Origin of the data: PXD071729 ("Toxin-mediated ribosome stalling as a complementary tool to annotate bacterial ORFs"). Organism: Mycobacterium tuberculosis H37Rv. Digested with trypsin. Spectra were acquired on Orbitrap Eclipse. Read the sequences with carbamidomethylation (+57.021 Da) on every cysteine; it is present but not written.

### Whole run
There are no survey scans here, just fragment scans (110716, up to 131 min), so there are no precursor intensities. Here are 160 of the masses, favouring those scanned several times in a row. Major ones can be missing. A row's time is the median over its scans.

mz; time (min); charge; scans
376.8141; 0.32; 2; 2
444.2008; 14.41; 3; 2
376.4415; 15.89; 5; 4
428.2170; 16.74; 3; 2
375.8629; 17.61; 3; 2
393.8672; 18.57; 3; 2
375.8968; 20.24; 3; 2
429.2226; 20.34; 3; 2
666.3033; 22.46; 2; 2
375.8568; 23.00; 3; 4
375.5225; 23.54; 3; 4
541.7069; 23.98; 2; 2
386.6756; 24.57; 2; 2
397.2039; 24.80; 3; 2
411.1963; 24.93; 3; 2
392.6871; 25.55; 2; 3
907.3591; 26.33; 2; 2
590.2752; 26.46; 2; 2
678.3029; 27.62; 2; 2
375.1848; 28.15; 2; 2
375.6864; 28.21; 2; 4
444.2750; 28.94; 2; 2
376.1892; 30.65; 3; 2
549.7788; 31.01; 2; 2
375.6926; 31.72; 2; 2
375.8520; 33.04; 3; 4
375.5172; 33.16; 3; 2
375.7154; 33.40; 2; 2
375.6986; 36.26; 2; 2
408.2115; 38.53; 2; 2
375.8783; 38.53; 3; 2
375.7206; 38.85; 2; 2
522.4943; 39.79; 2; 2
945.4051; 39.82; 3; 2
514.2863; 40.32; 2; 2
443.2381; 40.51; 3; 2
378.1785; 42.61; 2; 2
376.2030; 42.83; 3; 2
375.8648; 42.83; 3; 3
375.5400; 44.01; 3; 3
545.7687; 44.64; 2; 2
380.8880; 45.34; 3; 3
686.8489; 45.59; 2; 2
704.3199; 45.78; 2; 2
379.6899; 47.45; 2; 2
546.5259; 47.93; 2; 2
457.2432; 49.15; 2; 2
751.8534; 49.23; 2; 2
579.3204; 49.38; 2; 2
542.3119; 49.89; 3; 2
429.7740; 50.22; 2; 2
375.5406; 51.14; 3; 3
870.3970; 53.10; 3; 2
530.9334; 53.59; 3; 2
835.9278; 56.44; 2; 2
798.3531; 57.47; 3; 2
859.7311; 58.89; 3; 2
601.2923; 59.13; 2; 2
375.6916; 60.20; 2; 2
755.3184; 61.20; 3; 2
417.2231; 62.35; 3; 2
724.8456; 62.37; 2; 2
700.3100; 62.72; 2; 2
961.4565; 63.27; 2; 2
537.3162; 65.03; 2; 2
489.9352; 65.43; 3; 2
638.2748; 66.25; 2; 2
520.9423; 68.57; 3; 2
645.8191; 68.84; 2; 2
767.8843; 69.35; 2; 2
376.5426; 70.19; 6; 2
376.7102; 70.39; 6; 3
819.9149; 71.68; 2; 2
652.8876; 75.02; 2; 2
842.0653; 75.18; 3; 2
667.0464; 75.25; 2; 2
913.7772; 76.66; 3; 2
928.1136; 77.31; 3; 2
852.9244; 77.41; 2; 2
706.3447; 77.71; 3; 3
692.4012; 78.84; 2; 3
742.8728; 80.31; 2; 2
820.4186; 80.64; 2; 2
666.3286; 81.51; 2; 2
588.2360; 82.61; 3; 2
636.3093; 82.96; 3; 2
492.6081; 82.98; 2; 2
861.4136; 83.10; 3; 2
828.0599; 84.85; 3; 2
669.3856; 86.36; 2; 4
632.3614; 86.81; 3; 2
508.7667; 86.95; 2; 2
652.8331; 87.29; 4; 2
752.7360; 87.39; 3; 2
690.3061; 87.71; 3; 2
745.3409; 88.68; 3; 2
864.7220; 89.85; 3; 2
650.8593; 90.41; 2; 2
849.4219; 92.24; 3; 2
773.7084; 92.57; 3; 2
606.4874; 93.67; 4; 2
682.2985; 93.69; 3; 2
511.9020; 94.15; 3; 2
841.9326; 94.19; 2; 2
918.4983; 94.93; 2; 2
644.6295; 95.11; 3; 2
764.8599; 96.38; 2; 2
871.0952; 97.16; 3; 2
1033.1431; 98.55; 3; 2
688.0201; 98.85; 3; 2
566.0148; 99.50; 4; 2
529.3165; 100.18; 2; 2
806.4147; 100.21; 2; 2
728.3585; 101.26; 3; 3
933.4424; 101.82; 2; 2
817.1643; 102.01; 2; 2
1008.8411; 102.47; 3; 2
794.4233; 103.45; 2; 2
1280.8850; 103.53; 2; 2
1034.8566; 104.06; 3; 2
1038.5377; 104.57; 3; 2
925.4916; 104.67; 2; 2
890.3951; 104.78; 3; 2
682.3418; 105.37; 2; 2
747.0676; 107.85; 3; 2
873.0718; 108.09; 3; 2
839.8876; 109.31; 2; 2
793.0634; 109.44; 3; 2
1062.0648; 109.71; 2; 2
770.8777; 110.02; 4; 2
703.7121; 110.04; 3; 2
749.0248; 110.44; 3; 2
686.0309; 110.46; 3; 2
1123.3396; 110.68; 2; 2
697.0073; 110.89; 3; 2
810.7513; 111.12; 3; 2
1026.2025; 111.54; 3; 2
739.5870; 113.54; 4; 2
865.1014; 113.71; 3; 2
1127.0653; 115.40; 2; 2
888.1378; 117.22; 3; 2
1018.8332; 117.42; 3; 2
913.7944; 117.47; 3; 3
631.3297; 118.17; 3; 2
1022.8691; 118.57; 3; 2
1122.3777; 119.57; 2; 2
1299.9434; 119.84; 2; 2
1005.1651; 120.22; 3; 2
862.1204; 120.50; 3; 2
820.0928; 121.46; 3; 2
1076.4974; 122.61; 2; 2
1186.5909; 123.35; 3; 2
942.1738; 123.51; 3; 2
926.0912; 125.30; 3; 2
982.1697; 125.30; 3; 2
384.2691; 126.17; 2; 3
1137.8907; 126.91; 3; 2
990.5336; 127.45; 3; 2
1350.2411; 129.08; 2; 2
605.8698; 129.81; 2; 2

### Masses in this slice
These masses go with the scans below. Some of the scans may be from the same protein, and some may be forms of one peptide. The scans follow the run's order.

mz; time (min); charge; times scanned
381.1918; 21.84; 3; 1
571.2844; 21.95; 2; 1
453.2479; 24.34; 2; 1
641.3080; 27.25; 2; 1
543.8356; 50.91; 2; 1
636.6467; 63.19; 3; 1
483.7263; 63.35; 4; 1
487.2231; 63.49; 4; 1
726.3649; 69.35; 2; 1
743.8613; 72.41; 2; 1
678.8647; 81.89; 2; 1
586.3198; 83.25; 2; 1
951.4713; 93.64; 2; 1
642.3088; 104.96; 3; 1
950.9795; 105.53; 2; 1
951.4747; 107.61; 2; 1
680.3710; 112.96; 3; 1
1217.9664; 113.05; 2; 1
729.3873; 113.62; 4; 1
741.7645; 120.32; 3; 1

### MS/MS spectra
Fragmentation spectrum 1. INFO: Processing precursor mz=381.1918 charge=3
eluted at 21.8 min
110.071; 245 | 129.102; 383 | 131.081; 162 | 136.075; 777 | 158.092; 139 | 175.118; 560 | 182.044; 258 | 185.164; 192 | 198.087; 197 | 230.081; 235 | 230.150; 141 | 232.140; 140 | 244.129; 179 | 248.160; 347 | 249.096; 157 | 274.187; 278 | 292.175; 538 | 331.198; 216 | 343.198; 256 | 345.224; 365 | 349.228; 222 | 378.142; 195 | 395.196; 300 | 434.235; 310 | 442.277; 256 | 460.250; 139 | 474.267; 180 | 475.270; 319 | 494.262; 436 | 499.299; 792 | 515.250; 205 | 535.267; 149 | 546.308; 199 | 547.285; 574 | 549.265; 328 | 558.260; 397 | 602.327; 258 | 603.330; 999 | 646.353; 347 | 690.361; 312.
Peptide: TQEHVSGEVR
Confidence in the match: 99%
Not ruled out: none in contention
Ion assignments:
ion	m/z
y1+	175.118
y2+	274.187
y4+	460.250
y5+	547.285
y6+	646.353
y1-NH3+	158.092
imm H	110.071
Looks chimeric with: KDVDGAYM[Oxidation]TK, charge 3, m/z 381.85; its peaks: b2+ 244.129, y2+ 248.160, b3+ 343.198, y3+ 395.196, b5+ 515.250, y4+ 558.260

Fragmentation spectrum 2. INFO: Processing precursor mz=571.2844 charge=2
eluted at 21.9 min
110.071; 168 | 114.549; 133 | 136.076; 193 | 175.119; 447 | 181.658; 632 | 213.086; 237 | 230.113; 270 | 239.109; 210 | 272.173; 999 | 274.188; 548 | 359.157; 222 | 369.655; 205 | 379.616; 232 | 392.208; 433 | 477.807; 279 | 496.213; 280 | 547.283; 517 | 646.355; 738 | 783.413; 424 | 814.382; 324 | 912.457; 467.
The same neutral mass as scan 1, in a different charge state and at about the same time. Shared peaks include that scan's y1+, y2+, y5+ and y6+.
Peptide: TQEHVSGEVR
Confidence in the match: 99%
Not ruled out: none in contention
Ion assignments:
ion	m/z
y1+	175.119
y2+	274.188
y5+	547.283
y6+	646.355
y7+	783.413
y7++	392.208
y8+	912.457
b2+	230.113
b3+	359.157
b4+	496.213
b2-NH3+	213.086
imm H	110.071

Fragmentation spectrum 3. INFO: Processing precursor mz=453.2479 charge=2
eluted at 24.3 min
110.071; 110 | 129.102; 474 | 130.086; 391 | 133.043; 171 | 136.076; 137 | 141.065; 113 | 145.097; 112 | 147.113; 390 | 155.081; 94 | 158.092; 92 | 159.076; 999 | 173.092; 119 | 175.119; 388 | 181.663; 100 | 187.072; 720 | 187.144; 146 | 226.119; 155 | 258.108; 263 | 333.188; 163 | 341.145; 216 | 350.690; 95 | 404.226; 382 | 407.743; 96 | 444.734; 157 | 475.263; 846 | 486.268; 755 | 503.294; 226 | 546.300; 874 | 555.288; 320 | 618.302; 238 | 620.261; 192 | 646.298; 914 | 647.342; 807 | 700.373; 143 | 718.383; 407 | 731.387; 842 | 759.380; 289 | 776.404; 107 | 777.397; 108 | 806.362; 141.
Peptide: RVTECLK
Confidence in the match: 98%
Not ruled out: none in contention
Ion assignments:
ion	m/z
y1+	147.113
b4+	486.268
b5+	646.298
b6+	759.380
y1-H2O+	129.102
y1-NH3+	130.086
y6-H2O+	731.387
a5+	618.302
parent-NH3++	444.734
imm C(cam)	133.043
Looks chimeric with: DAATAAASAR, charge 2, m/z 452.73; its peaks: y1+ 175.119, b2+ 187.072, b3+ 258.108, y3+ 333.188, y4+ 404.226, y5+ 475.263, y6+ 546.300, y8+ 718.383

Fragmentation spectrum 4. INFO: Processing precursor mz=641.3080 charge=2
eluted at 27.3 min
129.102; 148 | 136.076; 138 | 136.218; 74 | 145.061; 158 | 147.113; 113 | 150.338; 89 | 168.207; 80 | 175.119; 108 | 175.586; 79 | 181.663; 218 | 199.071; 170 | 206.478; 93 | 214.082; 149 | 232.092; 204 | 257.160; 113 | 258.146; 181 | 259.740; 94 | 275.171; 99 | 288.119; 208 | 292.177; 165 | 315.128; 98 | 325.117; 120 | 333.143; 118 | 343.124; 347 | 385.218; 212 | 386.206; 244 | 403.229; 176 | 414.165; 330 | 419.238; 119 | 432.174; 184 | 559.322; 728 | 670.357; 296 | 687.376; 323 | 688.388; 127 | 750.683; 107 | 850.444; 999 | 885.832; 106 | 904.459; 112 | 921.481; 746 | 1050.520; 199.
Peptide: SGSEAYQGVQQK
Confidence in the match: 99%
Not ruled out: none in contention
Ion assignments:
ion	m/z
y1+	147.113
y2+	275.171
y3+	403.229
y5+	559.322
y6+	687.376
y7+	850.444
y8+	921.481
y9+	1050.520
b2+	145.061
b3+	232.092
b5+	432.174
y1-H2O+	129.102
y2-H2O+	257.160
y2-NH3+	258.146
y3-H2O+	385.218
y3-NH3+	386.206
y6-NH3+	670.357
y8-NH3+	904.459
b3-H2O+	214.082
b4-H2O+	343.124
b5-H2O+	414.165
internal SEA	288.119
imm Y	136.076

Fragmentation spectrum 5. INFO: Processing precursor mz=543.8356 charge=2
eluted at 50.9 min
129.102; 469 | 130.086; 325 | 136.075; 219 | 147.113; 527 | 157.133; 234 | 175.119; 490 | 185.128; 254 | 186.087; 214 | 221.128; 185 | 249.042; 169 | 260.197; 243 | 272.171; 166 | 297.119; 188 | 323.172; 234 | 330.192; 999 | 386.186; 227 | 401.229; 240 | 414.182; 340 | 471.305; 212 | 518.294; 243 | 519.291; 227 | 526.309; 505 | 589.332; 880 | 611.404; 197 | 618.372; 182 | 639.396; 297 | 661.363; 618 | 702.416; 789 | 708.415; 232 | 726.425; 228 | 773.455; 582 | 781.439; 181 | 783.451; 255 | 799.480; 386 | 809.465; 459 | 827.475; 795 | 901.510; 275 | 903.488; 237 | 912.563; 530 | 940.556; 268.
Peptide: RLAANLSTIK
Confidence in the match: 99%
Not ruled out: none in contention
Ion assignments:
ion	m/z
y1+	147.113
y2+	260.197
b5+	526.309
b6+	639.396
b7+	726.425
b8+	827.475
b9+	940.556
y1-H2O+	129.102
y1-NH3+	130.086
b7-H2O+	708.415
b8-H2O+	809.465
a8+	799.480
a9+	912.563

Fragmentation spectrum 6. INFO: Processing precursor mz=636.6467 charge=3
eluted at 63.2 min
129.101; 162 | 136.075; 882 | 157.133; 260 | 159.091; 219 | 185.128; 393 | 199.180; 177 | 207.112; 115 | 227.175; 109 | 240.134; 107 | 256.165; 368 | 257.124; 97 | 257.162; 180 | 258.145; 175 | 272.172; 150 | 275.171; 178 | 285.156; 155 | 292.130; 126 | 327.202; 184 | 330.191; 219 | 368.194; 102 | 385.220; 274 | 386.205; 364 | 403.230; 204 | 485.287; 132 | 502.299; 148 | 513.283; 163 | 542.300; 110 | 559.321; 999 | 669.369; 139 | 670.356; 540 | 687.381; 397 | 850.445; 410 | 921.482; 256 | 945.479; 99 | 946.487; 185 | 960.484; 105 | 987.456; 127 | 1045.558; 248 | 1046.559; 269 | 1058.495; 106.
Relative to scan 4, this peptide measures about 626.32 Da heavier. Shared peaks include that scan's y2+, y3+, y5+, y6+, y7+ and y8+. Shifted by that mass: scan 4's b5+ to 1058.495 (b12+ here).
Peptide: LAAAWGGSGSEAYQGVQQK
Confidence in the match: 99%
Not ruled out: none in contention
Ion assignments:
ion	m/z
y2+	275.171
y3+	403.230
y4+	502.299
y5+	559.321
y6+	687.381
y7+	850.445
y8+	921.482
b2+	185.128
b3+	256.165
b4+	327.202
b5+	513.283
b11+	987.456
b12+	1058.495
y1-H2O+	129.101
y2-H2O+	257.162
y2-NH3+	258.145
y3-H2O+	385.220
y3-NH3+	386.205
y5-NH3+	542.300
y6-NH3+	670.356
a2+	157.133
a5+	485.287
internal QQ	257.124
internal QGV	285.156
internal YQ	292.130
imm Y	136.075
imm W	159.091

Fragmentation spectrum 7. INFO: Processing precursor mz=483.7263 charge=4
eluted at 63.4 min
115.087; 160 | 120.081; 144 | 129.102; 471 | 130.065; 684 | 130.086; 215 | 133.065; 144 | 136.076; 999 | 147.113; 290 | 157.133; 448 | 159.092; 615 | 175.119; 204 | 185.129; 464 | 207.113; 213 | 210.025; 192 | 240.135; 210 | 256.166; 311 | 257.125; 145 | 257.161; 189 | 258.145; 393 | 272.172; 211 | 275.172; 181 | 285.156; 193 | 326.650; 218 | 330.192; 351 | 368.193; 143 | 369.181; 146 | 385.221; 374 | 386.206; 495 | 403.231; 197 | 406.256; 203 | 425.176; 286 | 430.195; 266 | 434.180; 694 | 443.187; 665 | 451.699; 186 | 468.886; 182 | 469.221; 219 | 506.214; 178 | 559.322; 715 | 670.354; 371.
Peptide: LAAAWGGSGSEAYQGVQQK with an aluminium ion in place of three protons (+23.958 Da); the site is not settled
Confidence in the match: 40%
Not ruled out: none of these [60%]
Ion assignments:
ion	m/z
y1+	147.113
y2+	275.172
y3+	403.231
y5+	559.322
b2+	185.129
b3+	256.166
y1-H2O+	129.102
y1-NH3+	130.086
y2-H2O+	257.161
y2-NH3+	258.145
y3-H2O+	385.221
y3-NH3+	386.206
y6-NH3+	670.354
a2+	157.133
internal QQ	257.125
internal QGV	285.156
imm Y	136.076
imm W	159.092

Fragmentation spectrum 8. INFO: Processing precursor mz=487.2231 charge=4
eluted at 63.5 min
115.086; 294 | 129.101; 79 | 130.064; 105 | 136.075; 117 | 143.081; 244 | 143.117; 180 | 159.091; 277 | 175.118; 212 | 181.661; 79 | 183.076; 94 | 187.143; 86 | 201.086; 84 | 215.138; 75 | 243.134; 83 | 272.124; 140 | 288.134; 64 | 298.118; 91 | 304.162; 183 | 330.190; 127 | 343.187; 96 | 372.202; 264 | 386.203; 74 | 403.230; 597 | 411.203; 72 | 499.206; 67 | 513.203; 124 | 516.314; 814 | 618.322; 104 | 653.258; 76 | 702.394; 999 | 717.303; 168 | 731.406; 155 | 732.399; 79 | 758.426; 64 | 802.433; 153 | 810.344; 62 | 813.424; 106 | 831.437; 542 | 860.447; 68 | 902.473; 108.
Peptide: LAAAWGGSGSEAYQGVQQK + a calcium ion in place of two protons (+37.947 Da) (site open)
Confidence in the match: 40%
Not ruled out: none of these [60%]
Ion assignments:
ion	m/z
y3+	403.230
y14++	717.303
y15++	810.344
y1-H2O+	129.101
y3-NH3+	386.203
imm Y	136.075
imm W	159.091

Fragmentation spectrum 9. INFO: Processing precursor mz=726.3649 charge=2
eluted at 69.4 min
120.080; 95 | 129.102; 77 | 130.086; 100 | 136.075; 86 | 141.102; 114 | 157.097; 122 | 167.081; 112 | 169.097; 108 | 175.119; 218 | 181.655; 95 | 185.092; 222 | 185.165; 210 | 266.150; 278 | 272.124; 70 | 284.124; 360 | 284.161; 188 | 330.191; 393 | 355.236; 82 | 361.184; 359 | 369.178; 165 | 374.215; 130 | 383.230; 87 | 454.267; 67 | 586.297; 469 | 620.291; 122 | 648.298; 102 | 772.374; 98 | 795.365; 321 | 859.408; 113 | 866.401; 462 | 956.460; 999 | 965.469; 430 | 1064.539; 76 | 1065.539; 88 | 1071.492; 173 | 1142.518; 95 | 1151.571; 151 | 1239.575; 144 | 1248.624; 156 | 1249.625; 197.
Peptide: LVPADPSWPDQAR
Confidence in the match: 99%
Not ruled out: none in contention
Ion assignments:
ion	m/z
y1+	175.119
y3+	374.215
y5+	586.297
y6+	772.374
y7+	859.408
y8+	956.460
y9+	1071.492
y10+	1142.518
y11+	1239.575
y11++	620.291
a2+	185.165
internal PAD	284.124

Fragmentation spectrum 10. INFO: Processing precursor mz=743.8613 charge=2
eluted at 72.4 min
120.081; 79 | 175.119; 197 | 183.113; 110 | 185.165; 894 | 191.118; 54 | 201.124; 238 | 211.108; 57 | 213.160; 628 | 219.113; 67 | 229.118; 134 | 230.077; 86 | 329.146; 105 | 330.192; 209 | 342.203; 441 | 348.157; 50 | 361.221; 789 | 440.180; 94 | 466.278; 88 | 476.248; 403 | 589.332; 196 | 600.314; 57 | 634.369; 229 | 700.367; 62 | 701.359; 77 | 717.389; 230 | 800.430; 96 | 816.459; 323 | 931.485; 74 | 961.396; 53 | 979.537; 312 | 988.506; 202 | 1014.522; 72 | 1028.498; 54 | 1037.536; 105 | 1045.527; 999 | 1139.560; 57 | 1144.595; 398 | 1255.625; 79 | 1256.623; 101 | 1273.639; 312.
Peptide: FAECPTFPAPPPR
Confidence in the match: 90%
Not ruled out: none in contention
Ion assignments:
ion	m/z
y1+	175.119
y4+	466.278
y6+	634.369
y9+	979.537
y10+	1139.560
b2+	219.113
b3+	348.157
a2+	191.118
imm F	120.081
Looks chimeric with: GGVIM[Oxidation]DVVTPEQAR, charge 2, m/z 744.38; its peaks: y5+ 600.314, y6+ 701.359, y7+ 800.430, y9+ 1014.522

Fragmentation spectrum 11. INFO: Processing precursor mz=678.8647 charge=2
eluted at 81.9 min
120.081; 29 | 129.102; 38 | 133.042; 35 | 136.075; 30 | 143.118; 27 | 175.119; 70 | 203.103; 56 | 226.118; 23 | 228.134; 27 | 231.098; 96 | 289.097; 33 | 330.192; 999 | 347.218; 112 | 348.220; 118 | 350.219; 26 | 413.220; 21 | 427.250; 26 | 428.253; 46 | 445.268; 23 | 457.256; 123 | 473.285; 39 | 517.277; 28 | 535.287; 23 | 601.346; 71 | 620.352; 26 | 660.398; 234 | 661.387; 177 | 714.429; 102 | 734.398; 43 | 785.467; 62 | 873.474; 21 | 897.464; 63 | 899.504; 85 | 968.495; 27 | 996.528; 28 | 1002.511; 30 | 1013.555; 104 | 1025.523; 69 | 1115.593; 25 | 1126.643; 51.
Peptide: TELNNALQNLAR
Confidence in the match: 99%
Not ruled out: none in contention
Ion assignments:
ion	m/z
y1+	175.119
y4+	473.285
y5+	601.346
y6+	714.429
y7+	785.467
y8+	899.504
y9+	1013.555
y10+	1126.643
b2+	231.098
y9-NH3+	996.528
a2+	203.103
internal LNNA	413.220

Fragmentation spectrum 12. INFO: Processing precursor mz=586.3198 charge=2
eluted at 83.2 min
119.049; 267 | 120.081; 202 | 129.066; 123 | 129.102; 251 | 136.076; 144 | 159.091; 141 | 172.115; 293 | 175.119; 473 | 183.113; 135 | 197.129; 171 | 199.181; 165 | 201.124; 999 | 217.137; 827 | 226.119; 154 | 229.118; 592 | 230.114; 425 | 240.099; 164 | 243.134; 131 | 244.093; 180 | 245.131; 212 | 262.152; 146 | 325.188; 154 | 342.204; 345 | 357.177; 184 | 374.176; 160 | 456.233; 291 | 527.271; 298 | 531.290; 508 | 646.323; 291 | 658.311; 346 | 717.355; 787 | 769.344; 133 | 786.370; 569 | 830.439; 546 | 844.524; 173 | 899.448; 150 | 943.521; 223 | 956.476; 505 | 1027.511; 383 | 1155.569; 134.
Peptide: DILLADGALDR
Confidence in the match: 99%
Not ruled out: none in contention
Ion assignments:
ion	m/z
y1+	175.119
y5+	531.290
y6+	646.323
y7+	717.355
y8+	830.439
y9+	943.521
b2+	229.118
b3+	342.204
a2+	201.124
internal ADG	244.093
internal LADG	357.177
Looks chimeric with: MLEVEQAGIQMAGHSR, charge 3, m/z 586.29; its peaks: b2+ 245.131, y2+ 262.152, b3+ 374.176, y4+ 456.233, y5+ 527.271, y6+ 658.311, y7+ 786.370, y8+ 899.448, y9+ 956.476, y10+ 1027.511, y11+ 1155.569

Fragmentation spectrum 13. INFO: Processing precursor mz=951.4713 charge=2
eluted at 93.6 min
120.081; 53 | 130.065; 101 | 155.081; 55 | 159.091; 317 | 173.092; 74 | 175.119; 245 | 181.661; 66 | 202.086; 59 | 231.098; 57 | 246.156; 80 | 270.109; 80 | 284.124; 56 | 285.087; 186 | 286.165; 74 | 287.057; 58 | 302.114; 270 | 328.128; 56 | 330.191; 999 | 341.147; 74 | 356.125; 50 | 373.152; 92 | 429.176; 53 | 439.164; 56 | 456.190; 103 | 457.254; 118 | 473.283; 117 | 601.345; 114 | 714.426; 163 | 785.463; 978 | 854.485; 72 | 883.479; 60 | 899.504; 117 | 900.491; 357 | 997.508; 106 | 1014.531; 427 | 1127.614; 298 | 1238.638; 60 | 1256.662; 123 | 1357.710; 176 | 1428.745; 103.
Against scan 11, the neutral mass is about 545.21 Da heavier. Shared peaks include that scan's y1+, y4+, y5+, y6+ and y7+.
Peptide: WDATATELNN[Deamidated]ALQNLAR
Confidence in the match: 90%
Not ruled out: WDATATELN[Deamidated]NALQNLAR [10%]
Ion assignments, taking the likeliest candidate:
ion	m/z
y1+	175.119
y2+	246.156
y4+	473.283
y5+	601.345
y6+	714.426
y7+	785.463
y8+	900.491
y9+	1014.531
y10+	1127.614
y11+	1256.662
y12+	1357.710
y13+	1428.745
b2+	302.114
b3+	373.152
y9-NH3+	997.508
y11-H2O+	1238.638
b4-H2O+	456.190
internal AT-H2O	155.081
internal AT	173.092
internal TE	231.098
imm W	159.091

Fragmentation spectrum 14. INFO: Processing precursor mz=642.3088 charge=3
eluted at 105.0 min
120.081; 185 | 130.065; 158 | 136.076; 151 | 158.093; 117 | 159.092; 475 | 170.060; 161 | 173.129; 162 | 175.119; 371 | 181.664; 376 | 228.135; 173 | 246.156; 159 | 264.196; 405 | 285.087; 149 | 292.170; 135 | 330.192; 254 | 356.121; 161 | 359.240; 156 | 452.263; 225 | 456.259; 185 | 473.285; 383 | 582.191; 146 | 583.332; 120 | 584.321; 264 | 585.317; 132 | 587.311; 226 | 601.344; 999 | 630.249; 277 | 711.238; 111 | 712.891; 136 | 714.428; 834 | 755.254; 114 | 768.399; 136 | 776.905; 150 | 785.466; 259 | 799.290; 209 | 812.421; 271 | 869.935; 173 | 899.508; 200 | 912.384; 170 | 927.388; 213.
Compared with scan 13, this peptide measures about 22.98 Da heavier. Recurring here: scan 13's y1+, y2+, y4+, y5+, y6+ and y7+.
Peptide: WDATATELNNALQNLAR with an aluminium ion in place of three protons (+23.958 Da) (unlocalised)
Confidence in the match: 90%
Not ruled out: none in contention
Ion assignments:
ion	m/z
y1+	175.119
y2+	246.156
y3+	359.240
y4+	473.285
y5+	601.344
y6+	714.428
y7+	785.466
y8+	899.508
b7+	799.290
y1-NH3+	158.093
y4-NH3+	456.259
y5-NH3+	584.321
internal LN	228.135
imm W	159.092

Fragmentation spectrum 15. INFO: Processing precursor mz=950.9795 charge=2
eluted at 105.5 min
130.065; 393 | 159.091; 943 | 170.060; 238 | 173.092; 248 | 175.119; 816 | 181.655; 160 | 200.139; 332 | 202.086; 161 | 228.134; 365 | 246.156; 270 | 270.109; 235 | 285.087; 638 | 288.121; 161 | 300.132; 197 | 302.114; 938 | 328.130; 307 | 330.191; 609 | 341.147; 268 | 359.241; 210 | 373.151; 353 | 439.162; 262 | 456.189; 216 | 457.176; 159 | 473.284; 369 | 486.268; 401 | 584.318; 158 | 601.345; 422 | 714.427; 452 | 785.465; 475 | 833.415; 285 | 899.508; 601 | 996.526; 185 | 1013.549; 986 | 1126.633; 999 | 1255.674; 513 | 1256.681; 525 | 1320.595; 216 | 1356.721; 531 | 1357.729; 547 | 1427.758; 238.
Compared with scan 13, this peptide measures about 0.98 Da lighter. Shared peaks include scan 13's b2+, b3+, y1+, y2+, y4+, y5+, y6+ and y7+. Shifted by that mass: that scan's y8+ to 899.508, y9+ to 1013.549, y10+ to 1126.633, y11+ to 1255.674, y12+ to 1356.721.
Peptide: WDATATELNNALQNLAR
Confidence in the match: 99%
Not ruled out: none in contention
Ion assignments:
ion	m/z
y1+	175.119
y2+	246.156
y3+	359.241
y4+	473.284
y5+	601.345
y6+	714.427
y7+	785.465
y8+	899.508
y9+	1013.549
y10+	1126.633
y11+	1255.674
y12+	1356.721
y13+	1427.758
b2+	302.114
b3+	373.151
y5-NH3+	584.318
y9-NH3+	996.526
b4-H2O+	456.189
internal AT	173.092
internal LN-CO	200.139
internal LN	228.134
internal DAT-H2O	270.109
internal DAT	288.121
internal NNA	300.132
imm W	159.091
y11+ 13C	1256.681
y12+ 13C	1357.729

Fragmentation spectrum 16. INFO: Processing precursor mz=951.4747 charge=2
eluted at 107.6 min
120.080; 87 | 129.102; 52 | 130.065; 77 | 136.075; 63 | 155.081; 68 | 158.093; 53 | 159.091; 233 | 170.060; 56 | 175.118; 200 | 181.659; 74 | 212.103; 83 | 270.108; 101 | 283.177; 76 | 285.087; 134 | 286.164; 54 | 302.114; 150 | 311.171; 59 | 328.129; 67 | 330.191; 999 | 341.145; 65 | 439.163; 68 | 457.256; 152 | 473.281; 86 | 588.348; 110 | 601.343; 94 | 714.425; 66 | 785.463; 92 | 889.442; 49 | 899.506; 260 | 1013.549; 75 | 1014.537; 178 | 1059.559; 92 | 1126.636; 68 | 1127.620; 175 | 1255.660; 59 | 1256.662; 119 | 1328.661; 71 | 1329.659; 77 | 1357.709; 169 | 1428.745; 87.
The same precursor as scan 13, but 14 min later. A modification may sit on another residue here, which would move the fragments between the two sites. Recurring here: that scan's y5+, y6+, y7+, y9+, y10+, y11+, y12+ and y13+.
Peptide: WDATATELN[Deamidated]NALQNLAR
Confidence in the match: 95%
Not ruled out: none in contention
Ion assignments:
ion	m/z
y1+	175.118
y4+	473.281
y5+	601.343
y6+	714.425
y7+	785.463
y8+	899.506
y9+	1014.537
y10+	1127.620
y11+	1256.662
y12+	1357.709
y13+	1428.745
b2+	302.114
y1-NH3+	158.093
imm W	159.091

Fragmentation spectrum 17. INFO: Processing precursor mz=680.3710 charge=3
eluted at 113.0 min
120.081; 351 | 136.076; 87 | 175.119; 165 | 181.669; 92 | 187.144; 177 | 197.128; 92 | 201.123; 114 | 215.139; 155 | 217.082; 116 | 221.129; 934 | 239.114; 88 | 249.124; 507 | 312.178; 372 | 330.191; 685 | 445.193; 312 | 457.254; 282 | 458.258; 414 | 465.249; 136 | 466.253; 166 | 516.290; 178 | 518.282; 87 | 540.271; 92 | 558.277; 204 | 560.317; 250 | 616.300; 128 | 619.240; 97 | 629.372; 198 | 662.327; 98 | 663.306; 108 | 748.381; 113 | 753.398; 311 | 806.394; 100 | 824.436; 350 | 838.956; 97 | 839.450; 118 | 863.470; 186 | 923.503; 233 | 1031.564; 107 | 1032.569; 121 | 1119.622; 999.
Peptide: TFISELDIPVVAGGVLDHR with an M+1 precursor
Confidence in the match: 90%
Not ruled out: none in contention
Ion assignments:
ion	m/z
y1+	175.119
y2+	312.178
y7+	753.398
y8+	824.436
y9+	923.503
y11+	1119.622
y11++	560.317
y16++	838.956
b2+	249.124
b7+	806.394
a2+	221.129
internal PV	197.128
internal IS	201.123
internal SE	217.082
internal SELD	445.193
internal VLDH	465.249
imm F	120.081

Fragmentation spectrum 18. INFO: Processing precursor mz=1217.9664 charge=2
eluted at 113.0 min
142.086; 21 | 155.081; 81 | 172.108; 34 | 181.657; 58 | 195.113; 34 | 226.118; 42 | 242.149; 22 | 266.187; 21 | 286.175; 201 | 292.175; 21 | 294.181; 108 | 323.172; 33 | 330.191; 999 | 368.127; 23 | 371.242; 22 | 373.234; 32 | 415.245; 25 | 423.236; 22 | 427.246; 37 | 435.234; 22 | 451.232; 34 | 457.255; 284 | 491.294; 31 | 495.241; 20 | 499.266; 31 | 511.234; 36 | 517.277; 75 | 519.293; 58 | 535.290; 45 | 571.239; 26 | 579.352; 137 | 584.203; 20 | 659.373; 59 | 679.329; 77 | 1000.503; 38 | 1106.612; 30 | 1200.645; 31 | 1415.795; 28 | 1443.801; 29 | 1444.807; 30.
Peptide: no confident match

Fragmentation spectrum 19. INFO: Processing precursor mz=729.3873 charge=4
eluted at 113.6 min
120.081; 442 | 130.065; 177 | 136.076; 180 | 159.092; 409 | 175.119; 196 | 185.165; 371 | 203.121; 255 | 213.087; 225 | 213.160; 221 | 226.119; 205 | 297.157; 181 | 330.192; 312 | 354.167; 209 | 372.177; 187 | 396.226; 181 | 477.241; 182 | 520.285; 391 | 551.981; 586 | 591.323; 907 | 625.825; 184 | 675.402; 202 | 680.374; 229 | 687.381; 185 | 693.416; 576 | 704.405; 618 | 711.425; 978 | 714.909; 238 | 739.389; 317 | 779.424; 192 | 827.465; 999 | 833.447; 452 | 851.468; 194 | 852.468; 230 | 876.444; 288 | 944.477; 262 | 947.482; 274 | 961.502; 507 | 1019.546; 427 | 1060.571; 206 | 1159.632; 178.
Peptide: IVYDVWTPDTAPQAVVVLAHGLGEHAR
Confidence in the match: 90%
Not ruled out: none in contention
Ion assignments:
ion	m/z
y1+	175.119
y7+	739.389
y8+	876.444
y9+	947.482
y10+	1060.571
y11+	1159.632
y14++	714.909
y16++	827.465
y16+++	551.981
y20++	1019.546
b2+	213.160
a2+	185.165
internal APQ	297.157
internal PQAV	396.226
imm Y	136.076
imm W	159.092

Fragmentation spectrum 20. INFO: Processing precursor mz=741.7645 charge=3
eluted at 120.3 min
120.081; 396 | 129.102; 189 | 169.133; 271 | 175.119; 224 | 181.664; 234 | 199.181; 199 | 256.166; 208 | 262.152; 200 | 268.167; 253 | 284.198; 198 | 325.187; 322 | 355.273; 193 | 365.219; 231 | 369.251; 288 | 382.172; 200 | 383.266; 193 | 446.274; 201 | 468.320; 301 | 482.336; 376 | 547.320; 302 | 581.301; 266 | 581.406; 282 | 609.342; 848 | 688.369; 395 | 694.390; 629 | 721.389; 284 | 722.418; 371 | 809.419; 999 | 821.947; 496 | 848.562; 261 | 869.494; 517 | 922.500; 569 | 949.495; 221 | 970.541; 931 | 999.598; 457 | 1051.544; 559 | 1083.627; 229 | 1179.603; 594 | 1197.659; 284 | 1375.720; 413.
Peptide: LLGVVVPGLPVQELDFTAISR
Confidence in the match: 99%
Not ruled out: none in contention
Ion assignments:
ion	m/z
y1+	175.119
y2+	262.152
y4+	446.274
y5+	547.320
y6+	694.390
y7+	809.419
y8+	922.500
y9+	1051.544
y10+	1179.603
y12+	1375.720
y12++	688.369
y15++	821.947
y18++	970.541
b3+	284.198
b4+	383.266
b5+	482.336
b6+	581.406
b9+	848.562
y10-H2O++	581.301
a2+	199.181
a4+	355.273
internal GVV	256.166
internal PGL	268.167
internal PVQ	325.187
internal PGLP	365.219
internal LGVV	369.251
imm F	120.081

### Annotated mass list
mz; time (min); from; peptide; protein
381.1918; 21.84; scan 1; TQEHVSGEVR; argG
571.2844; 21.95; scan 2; TQEHVSGEVR; argG
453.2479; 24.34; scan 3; RVTECLK; sigK
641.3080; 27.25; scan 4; SGSEAYQGVQQK; esxA
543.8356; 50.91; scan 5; RLAANLSTIK; sigK
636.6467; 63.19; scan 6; LAAAWGGSGSEAYQGVQQK; esxA
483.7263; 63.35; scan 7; LAAAWGGSGSEAYQGVQQK plus an aluminium ion in place of three protons (+23.958 Da), site not determined (only a guess); esxA, if the peptide is right
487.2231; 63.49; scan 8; LAAAWGGSGSEAYQGVQQK + a calcium ion in place of two protons (+37.947 Da) (site open) (only a guess); esxA, if the peptide is right
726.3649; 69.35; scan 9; LVPADPSWPDQAR; coaE
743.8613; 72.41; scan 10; FAECPTFPAPPPR; smtB
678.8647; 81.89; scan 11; TELNNALQNLAR; esxA
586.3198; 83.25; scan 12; DILLADGALDR; coaE
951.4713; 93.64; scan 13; WDATATELNN[Deamidated]ALQNLAR (site uncertain); esxA
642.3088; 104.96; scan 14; WDATATELNNALQNLAR and an aluminium ion in place of three protons (+23.958 Da), position not fixed by the fragments; esxA
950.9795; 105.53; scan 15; WDATATELNNALQNLAR; esxA
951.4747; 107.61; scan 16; WDATATELN[Deamidated]NALQNLAR; esxA
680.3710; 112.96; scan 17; TFISELDIPVVAGGVLDHR with an M+1 precursor; guaB3
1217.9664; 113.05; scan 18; unknown; -
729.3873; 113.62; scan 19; IVYDVWTPDTAPQAVVVLAHGLGEHAR; Rv0183
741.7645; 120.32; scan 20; LLGVVVPGLPVQELDFTAISR; Rv0183

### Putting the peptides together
- Scans 3 and 5: 2 peptides of ECF RNA polymerase sigma factor SigK (sigK, P9WGH7). These scans cover residues 129-135 and 161-170 of its 187 residues.
- Scans 4, 6, 11, 13, 14, 15 and 16: 4 peptides of 6 kDa early secretory antigenic target (esxA, P9WNK7). These scans cover residues 39-74 of its 95 residues. Scans 7 and 8 may belong here too.
- Scans 9 and 12: 2 peptides of Dephospho-CoA kinase (coaE, P9WPA3). These scans cover residues 56-66 and 213-225 of its 407 residues.
- Scans 19 and 20: 2 peptides of Monoacylglycerol lipase (Rv0183, O07427). These scans cover residues 18-44 and 153-173 of its 279 residues.